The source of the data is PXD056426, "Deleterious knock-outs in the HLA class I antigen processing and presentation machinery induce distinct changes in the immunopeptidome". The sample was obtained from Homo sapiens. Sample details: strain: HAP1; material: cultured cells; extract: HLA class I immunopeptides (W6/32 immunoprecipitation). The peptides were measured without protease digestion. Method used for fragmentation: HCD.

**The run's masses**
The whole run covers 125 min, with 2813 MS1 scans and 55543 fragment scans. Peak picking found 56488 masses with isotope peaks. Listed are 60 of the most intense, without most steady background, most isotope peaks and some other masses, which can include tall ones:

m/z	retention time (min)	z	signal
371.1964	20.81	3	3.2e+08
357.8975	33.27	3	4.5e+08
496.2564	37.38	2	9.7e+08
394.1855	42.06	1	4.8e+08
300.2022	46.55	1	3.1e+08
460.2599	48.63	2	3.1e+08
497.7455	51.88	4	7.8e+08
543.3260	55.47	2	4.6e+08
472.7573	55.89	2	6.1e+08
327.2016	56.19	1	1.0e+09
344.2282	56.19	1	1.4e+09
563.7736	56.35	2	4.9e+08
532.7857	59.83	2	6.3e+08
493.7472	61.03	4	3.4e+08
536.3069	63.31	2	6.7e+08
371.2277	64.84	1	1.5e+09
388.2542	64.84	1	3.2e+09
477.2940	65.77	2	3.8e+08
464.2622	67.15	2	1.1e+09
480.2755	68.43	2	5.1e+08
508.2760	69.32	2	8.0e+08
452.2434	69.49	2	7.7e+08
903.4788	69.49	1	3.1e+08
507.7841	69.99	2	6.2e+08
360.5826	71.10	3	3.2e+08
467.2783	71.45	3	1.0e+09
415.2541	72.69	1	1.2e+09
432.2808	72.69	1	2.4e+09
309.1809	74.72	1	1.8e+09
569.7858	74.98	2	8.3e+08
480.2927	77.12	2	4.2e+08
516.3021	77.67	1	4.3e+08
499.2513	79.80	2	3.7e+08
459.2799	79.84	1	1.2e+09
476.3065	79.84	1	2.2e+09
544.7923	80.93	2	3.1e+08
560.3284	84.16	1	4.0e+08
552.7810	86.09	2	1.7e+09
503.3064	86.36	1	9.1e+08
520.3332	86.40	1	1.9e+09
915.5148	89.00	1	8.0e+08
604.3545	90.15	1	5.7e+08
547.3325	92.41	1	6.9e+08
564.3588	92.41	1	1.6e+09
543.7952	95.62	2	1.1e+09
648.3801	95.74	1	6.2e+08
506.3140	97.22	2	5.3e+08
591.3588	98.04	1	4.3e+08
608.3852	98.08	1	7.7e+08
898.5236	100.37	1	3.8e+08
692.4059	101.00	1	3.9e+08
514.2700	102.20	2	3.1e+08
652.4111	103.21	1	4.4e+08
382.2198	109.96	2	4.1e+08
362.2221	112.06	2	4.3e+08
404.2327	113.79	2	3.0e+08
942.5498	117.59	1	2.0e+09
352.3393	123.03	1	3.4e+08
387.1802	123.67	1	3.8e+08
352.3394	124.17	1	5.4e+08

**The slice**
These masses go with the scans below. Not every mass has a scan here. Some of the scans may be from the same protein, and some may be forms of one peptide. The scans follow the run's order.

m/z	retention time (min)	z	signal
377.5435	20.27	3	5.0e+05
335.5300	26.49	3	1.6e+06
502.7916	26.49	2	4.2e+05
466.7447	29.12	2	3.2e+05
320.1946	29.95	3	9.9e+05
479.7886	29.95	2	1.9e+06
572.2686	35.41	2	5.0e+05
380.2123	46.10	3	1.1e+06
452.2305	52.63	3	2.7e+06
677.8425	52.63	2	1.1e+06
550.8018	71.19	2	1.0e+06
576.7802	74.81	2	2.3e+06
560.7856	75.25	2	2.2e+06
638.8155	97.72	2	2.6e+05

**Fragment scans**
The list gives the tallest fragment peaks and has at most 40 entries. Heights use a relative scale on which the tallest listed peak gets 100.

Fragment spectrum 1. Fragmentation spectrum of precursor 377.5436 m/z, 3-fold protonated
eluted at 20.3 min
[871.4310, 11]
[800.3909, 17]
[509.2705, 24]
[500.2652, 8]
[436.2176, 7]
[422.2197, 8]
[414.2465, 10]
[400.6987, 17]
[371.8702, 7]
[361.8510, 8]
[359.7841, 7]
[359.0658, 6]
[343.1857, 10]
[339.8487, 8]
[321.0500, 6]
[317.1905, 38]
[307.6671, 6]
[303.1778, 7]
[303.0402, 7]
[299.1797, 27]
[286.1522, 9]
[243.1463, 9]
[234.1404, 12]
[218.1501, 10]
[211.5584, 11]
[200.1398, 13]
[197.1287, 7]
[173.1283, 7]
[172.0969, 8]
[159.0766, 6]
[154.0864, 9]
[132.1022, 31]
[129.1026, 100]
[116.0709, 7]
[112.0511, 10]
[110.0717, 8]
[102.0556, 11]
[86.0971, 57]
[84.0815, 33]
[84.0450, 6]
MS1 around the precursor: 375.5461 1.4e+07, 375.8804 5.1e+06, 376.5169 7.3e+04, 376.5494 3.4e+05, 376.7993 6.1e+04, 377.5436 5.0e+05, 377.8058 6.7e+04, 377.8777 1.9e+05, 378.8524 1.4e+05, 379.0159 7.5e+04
Fragment annotation:
* 132.1022 = y1
* 286.1522 = b2
* 414.2465 = b3
* 243.1463 = b4^2
* 307.6671 = b5^2
* 343.1857 = b6^2
* 800.3909 = b7
* 400.6987 = b7^2
* 871.4310 = b8
* 436.2176 = b8^2
* 500.2652 = b9^2
* 234.1404 = b4-H2O^2
* 371.8702 = parent-NH3^3
* 84.0450 = imm(E-H2O)
* 84.0815 = imm(K-NH3)
* 86.0971 = imm(L/I)
* 102.0556 = imm(E)
ID: REKAEADAKL
Probability correct: 99%
Source protein: Citron Rho-interacting kinase (CIT, O14578)

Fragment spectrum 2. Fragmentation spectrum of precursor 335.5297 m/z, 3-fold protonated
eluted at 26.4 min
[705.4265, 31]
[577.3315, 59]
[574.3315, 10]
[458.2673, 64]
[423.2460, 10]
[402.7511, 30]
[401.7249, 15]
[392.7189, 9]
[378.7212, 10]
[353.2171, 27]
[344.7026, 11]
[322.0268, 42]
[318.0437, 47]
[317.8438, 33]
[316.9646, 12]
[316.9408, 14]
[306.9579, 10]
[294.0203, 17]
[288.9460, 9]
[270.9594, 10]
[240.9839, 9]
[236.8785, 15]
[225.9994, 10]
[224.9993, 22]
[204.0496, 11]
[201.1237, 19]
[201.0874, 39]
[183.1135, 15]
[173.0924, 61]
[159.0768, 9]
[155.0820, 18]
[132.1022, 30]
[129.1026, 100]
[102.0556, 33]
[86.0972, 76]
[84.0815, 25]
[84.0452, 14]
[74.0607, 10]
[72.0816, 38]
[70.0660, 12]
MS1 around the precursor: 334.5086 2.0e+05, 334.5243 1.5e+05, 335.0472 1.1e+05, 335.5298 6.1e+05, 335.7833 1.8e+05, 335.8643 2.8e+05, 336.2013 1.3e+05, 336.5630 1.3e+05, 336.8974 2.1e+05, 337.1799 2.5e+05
Fragment annotation:
* 132.1022 = y1
* 577.3315 = y5
* 705.4265 = y6
* 353.2171 = y6^2
* 402.7511 = y7^2
* 201.0874 = b2
* 344.7026 = y6-NH3^2
* 458.2673 = y8-H2O^2
* 173.0924 = a2
* 72.0816 = imm(V)
* 74.0607 = imm(T)
* 84.0452 = imm(E-H2O)
* 84.0815 = imm(K-NH3)
* 86.0972 = imm(L/I)
* 102.0556 = imm(E)
ID: AEVKSRTTL
Probability correct: 99%
Source protein: Apoptosis-inducing factor 1, mitochondrial (AIFM1, O95831)

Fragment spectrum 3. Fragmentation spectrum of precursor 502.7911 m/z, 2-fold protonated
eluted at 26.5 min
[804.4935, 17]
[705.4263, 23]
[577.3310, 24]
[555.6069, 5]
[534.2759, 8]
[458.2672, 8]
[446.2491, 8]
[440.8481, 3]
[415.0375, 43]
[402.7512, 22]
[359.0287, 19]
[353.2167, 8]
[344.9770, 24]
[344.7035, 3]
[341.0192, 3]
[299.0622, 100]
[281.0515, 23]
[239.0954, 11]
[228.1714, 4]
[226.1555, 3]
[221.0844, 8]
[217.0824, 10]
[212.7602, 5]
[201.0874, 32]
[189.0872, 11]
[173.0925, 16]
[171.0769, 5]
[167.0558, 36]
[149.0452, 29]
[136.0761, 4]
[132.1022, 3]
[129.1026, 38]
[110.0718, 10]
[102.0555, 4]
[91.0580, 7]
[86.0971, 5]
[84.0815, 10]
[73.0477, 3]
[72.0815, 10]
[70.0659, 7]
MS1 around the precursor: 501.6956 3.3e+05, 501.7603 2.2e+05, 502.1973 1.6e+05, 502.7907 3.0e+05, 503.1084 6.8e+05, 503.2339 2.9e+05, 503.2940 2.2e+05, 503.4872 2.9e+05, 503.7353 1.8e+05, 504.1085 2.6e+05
Same neutral mass as scan 2, at another charge and at about the same time. Recurring here: that scan's b2, y1, y5, y6, y6^2 and y7^2.
Fragment annotation:
* 132.1022 = y1
* 577.3310 = y5
* 705.4263 = y6
* 353.2167 = y6^2
* 804.4935 = y7
* 402.7512 = y7^2
* 201.0874 = b2
* 344.7035 = y6-NH3^2
* 458.2672 = y8-H2O^2
* 173.0925 = a2
* 72.0815 = imm(V)
* 84.0815 = imm(K-NH3)
* 86.0971 = imm(L/I)
* 102.0555 = imm(E)
ID: AEVKSRTTL
Probability correct: 99%
Source protein: Apoptosis-inducing factor 1, mitochondrial (AIFM1, O95831)

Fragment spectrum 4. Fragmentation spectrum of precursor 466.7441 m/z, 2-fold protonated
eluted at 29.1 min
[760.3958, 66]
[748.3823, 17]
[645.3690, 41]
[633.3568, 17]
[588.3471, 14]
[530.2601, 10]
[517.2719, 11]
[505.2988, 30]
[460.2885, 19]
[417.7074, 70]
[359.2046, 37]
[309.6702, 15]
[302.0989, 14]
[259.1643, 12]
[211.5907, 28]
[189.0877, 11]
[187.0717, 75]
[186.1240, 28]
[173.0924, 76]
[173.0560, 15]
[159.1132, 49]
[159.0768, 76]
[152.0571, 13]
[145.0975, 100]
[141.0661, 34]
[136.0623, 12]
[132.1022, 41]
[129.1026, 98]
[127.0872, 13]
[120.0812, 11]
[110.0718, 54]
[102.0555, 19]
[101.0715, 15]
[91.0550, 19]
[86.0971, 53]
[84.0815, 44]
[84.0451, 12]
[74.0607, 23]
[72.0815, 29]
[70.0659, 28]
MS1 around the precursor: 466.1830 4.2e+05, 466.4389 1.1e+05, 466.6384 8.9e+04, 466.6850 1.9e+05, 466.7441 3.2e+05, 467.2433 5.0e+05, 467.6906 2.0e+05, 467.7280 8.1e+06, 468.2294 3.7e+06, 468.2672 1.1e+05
Fragment annotation:
* 132.1022 = y1
* 460.2885 = y4
* 588.3471 = y5
* 645.3690 = y6
* 760.3958 = y7
* 173.0924 = b2
* 74.0607 = a1
* 145.0975 = a2
* 84.0451 = imm(Q-NH3)
* 86.0971 = imm(L/I)
* 101.0715 = imm(Q)
ID: TADGQTRAL
Probability correct: 99%
Source protein: Chromodomain-helicase-DNA-binding protein 7 (CHD7, Q9P2D1)
Probably co-isolated: GEDGAGKTSL (2+, m/z 467.73): b2 187.0717, b3 302.0989, y5 505.2988, y7 633.3568, y8 748.3823

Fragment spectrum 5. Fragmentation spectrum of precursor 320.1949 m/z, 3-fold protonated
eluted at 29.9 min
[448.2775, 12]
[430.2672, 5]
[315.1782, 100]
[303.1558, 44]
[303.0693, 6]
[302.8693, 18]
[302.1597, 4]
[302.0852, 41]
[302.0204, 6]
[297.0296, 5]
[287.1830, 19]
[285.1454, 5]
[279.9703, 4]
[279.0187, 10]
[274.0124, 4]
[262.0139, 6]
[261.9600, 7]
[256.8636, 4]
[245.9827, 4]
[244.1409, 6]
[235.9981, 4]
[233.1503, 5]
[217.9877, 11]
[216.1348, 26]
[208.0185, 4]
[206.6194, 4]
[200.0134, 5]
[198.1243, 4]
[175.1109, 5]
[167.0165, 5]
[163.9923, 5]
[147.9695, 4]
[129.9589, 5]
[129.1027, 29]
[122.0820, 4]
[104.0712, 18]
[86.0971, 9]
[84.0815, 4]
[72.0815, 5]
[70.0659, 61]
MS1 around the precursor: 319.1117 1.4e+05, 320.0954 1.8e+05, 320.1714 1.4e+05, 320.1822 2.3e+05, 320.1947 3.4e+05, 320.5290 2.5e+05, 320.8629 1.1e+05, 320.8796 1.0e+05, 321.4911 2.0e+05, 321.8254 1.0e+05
Fragment annotation:
* 233.1503 = y2
* 448.2775 = y4
* 244.1409 = b2
* 315.1782 = b3
* 206.6194 = b4^2
* 430.2672 = y4-H2O
* 287.1830 = a3
* 198.1243 = int. SK-H2O
* 216.1348 = int. SK
* 70.0659 = imm(P)
* 72.0815 = imm(V)
* 84.0815 = imm(K-NH3)
* 86.0971 = imm(L/I)
ID: RSAPVSKTL
Probability correct: 99%
Source protein: C2 domain-containing protein 2 (C2CD2, Q9Y426)

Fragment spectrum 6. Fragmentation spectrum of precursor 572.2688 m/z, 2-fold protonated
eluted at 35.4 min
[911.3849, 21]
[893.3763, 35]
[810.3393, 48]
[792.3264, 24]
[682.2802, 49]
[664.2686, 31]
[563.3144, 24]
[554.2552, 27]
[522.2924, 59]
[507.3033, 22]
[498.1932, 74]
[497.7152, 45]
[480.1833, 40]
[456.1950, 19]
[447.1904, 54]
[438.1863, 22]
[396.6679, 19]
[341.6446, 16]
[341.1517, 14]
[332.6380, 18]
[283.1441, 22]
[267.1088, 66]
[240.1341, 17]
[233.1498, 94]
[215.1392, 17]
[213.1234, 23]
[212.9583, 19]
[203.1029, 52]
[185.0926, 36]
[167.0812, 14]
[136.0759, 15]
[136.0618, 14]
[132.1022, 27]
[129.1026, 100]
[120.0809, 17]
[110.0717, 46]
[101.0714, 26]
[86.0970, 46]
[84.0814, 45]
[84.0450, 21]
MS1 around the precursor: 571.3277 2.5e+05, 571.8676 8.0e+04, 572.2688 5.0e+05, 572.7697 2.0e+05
Fragment annotation:
* 132.1022 = y1
* 233.1498 = y2
* 267.1088 = b2
* 498.1932 = b5
* 682.2802 = b7
* 341.6446 = b7^2
* 810.3393 = b8
* 911.3849 = b9
* 456.1950 = b9^2
* 215.1392 = y2-H2O
* 480.1833 = b5-H2O
* 664.2686 = b7-H2O
* 332.6380 = b7-H2O^2
* 792.3264 = b8-H2O
* 396.6679 = b8-H2O^2
* 893.3763 = b9-H2O
* 447.1904 = b9-H2O^2
* 497.7152 = b10-H2O^2
* 167.0812 = int. SP-H2O
* 185.0926 = int. SP
* 203.1029 = int. TT
* 84.0450 = imm(E-H2O)
* 86.0970 = imm(L/I)
* 101.0714 = imm(Q)
* 110.0717 = imm(H)
ID: HESGSPSQTTL
Probability correct: 99%
Source protein: LIM/homeobox protein Lhx9 (LHX9, Q9NQ69)

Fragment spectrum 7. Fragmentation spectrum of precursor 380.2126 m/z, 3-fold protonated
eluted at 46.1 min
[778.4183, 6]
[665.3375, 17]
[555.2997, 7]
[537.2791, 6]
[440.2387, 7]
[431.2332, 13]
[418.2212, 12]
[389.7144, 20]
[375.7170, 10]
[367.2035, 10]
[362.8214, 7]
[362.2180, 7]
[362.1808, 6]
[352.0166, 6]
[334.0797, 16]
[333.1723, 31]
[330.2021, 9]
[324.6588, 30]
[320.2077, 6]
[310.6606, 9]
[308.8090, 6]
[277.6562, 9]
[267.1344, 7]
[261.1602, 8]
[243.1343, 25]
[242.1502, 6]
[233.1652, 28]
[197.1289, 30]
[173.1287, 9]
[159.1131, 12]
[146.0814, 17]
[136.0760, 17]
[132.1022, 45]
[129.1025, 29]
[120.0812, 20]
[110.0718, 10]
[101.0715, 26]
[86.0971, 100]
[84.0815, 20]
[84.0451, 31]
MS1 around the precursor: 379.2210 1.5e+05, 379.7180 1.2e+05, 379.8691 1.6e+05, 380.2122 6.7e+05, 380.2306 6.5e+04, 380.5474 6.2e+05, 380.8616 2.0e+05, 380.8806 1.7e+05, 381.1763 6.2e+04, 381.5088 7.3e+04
Fragment annotation:
* 132.1022 = y1
* 537.2791 = b5
* 665.3375 = b6
* 333.1723 = b6^2
* 778.4183 = b7
* 389.7144 = b7^2
* 440.2387 = b8^2
* 242.1502 = y2-H2O
* 243.1343 = y2-NH3
* 324.6588 = b6-NH3^2
* 431.2332 = b8-H2O^2
* 84.0451 = imm(E-H2O)
* 84.0815 = imm(K-NH3)
* 86.0971 = imm(L/I)
* 101.0715 = imm(Q)
* 110.0718 = imm(H)
ID: KEHAAQLTQL
Probability correct: 99%
Source protein: Homeobox protein ARX (ARX, Q96QS3)

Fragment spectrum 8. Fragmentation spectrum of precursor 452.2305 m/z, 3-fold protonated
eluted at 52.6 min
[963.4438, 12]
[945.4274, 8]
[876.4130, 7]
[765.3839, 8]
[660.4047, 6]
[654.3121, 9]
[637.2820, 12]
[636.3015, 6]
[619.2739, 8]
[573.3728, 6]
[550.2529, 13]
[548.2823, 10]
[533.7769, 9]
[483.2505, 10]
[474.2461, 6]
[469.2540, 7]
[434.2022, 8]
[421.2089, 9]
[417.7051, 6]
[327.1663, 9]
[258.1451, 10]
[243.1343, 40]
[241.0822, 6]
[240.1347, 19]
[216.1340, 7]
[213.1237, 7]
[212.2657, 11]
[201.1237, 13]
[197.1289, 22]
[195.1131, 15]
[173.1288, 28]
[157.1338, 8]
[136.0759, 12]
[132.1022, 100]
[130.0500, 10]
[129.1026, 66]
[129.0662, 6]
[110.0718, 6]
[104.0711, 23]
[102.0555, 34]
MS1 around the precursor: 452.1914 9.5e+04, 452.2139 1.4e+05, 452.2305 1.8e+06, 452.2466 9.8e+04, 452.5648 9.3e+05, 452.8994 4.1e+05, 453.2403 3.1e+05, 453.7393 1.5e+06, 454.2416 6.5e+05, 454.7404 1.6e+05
Fragment annotation:
* 132.1022 = y1
* 258.1451 = b2
* 421.2089 = b3
* 550.2529 = b4
* 637.2820 = b5
* 765.3839 = b6
* 483.2505 = b8^2
* 243.1343 = y2-H2O
* 240.1347 = b2-H2O
* 619.2739 = b5-H2O
* 417.7051 = b7-H2O^2
* 474.2461 = b8-H2O^2
* 173.1288 = int. SL-CO
* 201.1237 = int. SL
* 216.1340 = int. SK
* 102.0555 = imm(E)
* 136.0759 = imm(Y)
ID: KEYESKSLEEL
Probability correct: 99%
Source protein: Nuclear pore complex protein Nup98-Nup96 (NUP98, P52948)

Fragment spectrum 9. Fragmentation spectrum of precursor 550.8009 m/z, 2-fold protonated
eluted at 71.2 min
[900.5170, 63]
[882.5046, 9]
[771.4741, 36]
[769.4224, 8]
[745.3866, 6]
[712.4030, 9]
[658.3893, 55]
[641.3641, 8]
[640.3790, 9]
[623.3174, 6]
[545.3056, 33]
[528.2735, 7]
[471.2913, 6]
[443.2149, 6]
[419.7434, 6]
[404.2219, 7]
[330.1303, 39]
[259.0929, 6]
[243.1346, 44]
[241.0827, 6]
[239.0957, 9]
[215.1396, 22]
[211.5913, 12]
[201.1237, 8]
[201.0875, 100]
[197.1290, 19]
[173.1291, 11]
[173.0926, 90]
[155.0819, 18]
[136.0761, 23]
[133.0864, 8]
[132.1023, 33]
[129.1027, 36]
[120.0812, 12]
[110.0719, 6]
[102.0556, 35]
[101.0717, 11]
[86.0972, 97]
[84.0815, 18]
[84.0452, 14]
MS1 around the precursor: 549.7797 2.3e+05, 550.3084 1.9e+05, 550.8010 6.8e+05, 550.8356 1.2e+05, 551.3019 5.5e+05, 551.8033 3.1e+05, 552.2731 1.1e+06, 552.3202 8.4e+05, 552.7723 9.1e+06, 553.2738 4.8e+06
Fragment annotation:
* 132.1023 = y1
* 545.3056 = y4
* 658.3893 = y5
* 771.4741 = y6
* 900.5170 = y7
* 201.0875 = b2
* 330.1303 = b3
* 443.2149 = b4
* 712.4030 = b6
* 243.1346 = y2-H2O
* 528.2735 = y4-NH3
* 640.3790 = y5-H2O
* 641.3641 = y5-NH3
* 882.5046 = y7-H2O
* 173.0926 = a2
* 241.0827 = int. EE-H2O
* 259.0929 = int. EE
* 84.0452 = imm(E-H2O)
* 86.0972 = imm(L/I)
* 101.0717 = imm(Q)
* 102.0556 = imm(E)
ID: AEEILRQEL
Probability correct: 99%
Source protein: Tetratricopeptide repeat protein 27 (TTC27, Q6P3X3)

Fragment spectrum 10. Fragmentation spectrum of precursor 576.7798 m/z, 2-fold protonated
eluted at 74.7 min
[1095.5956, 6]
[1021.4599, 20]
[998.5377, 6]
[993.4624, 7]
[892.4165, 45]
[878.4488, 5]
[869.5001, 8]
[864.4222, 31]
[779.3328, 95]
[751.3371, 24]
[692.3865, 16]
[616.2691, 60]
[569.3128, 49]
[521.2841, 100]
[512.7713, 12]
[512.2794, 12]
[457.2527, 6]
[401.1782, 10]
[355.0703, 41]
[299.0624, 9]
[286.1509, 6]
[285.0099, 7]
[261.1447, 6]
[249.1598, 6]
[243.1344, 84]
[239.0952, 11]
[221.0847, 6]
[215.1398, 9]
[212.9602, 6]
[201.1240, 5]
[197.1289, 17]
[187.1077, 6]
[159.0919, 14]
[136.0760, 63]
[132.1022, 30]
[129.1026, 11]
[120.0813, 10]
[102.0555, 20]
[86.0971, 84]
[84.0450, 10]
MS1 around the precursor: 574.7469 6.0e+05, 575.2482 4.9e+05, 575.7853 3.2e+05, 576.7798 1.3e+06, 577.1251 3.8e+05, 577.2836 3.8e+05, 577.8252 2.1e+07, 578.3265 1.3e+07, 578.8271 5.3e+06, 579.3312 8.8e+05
Fragment annotation:
* 132.1022 = y1
* 261.1447 = y2
* 286.1509 = b2
* 401.1782 = b3
* 616.2691 = b5
* 779.3328 = b6
* 892.4165 = b7
* 1021.4599 = b8
* 243.1344 = y2-H2O
* 751.3371 = a6
* 864.4222 = a7
* 993.4624 = a8
* 84.0450 = imm(E-H2O)
* 86.0971 = imm(L/I)
* 102.0555 = imm(E)
* 136.0760 = imm(Y)
ID: REDSQYLEL
Probability correct: 99%
Source protein: Mitochondrial potassium channel (CCDC51, Q96ER9)

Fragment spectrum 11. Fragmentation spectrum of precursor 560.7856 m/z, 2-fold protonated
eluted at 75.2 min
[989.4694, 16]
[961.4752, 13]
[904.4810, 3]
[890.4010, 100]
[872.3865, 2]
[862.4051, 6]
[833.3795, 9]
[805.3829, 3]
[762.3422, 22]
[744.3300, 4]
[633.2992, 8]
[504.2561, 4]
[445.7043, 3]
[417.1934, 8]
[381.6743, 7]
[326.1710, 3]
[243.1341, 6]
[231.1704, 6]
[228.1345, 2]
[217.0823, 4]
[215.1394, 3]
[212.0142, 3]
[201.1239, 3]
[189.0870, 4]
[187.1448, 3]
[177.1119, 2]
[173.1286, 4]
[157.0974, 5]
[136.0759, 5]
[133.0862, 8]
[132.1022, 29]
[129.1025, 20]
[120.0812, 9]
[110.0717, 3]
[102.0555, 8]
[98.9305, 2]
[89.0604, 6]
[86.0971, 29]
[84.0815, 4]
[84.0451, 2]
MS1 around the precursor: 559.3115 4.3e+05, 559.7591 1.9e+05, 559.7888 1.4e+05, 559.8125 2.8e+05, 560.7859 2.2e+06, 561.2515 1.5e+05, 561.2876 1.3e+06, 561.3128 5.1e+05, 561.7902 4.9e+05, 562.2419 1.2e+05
Fragment annotation:
* 132.1022 = y1
* 231.1704 = y2
* 504.2561 = b4
* 633.2992 = b5
* 762.3422 = b6
* 381.6743 = b6^2
* 833.3795 = b7
* 417.1934 = b7^2
* 890.4010 = b8
* 445.7043 = b8^2
* 989.4694 = b9
* 744.3300 = b6-H2O
* 872.3865 = b8-H2O
* 805.3829 = a7
* 862.4051 = a8
* 961.4752 = a9
* 129.1025 = int. GV-CO
* 157.0974 = int. GV
* 228.1345 = int. AGV
* 84.0451 = imm(E-H2O)
* 86.0971 = imm(L/I)
* 102.0555 = imm(E)
* 120.0812 = imm(F)
ID: REAFEEAGVL
Probability correct: 99%
Source protein: Acyl-coenzyme A diphosphatase NUDT19 (NUDT19, A8MXV4)

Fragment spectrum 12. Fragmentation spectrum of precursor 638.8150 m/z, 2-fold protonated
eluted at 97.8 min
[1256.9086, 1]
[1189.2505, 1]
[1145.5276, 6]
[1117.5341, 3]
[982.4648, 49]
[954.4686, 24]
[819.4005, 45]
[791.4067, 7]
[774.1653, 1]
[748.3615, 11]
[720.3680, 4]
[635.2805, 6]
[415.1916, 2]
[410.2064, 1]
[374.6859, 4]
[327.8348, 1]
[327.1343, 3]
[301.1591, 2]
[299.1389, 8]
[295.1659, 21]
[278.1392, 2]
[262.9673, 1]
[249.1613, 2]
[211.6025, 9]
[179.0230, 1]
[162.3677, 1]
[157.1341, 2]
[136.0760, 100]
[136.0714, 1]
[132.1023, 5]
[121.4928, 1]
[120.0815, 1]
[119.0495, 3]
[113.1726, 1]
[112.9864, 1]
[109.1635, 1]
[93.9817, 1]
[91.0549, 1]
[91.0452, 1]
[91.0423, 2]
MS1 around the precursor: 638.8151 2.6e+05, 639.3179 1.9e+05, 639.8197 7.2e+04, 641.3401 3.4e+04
Fragment annotation:
* 132.1023 = y1
* 295.1659 = y2
* 415.1916 = b3
* 635.2805 = b5
* 748.3615 = b6
* 374.6859 = b6^2
* 819.4005 = b7
* 410.2064 = b7^2
* 982.4648 = b8
* 1145.5276 = b9
* 720.3680 = a6
* 791.4067 = a7
* 954.4686 = a8
* 1117.5341 = a9
* 299.1389 = int. YY-CO
* 327.1343 = int. YY
* 136.0760 = imm(Y)
ID: REEGYLAYYL
Probability correct: 99%
Source protein: Dual specificity protein phosphatase 9 (DUSP9, Q99956)

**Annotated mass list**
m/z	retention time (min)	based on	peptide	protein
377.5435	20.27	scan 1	REKAEADAKL	CIT
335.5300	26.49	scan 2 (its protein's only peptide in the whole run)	AEVKSRTTL	AIFM1 (rests on one peptide)
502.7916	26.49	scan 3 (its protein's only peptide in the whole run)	AEVKSRTTL	AIFM1 (rests on one peptide)
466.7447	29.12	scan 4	TADGQTRAL	CHD7
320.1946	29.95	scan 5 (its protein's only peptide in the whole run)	RSAPVSKTL	C2CD2 (rests on one peptide)
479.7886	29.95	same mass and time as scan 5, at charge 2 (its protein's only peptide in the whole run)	RSAPVSKTL	C2CD2 (rests on one peptide)
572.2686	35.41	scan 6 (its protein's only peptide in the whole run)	HESGSPSQTTL	LHX9 (rests on one peptide)
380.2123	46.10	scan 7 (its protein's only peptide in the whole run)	KEHAAQLTQL	ARX (rests on one peptide)
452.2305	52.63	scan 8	KEYESKSLEEL	NUP98
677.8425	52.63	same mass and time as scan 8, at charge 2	KEYESKSLEEL	NUP98
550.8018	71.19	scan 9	AEEILRQEL	TTC27
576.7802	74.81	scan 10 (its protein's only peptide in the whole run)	REDSQYLEL	CCDC51 (rests on one peptide)
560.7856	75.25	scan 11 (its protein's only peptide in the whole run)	REAFEEAGVL	NUDT19 (rests on one peptide)
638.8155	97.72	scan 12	REEGYLAYYL	DUSP9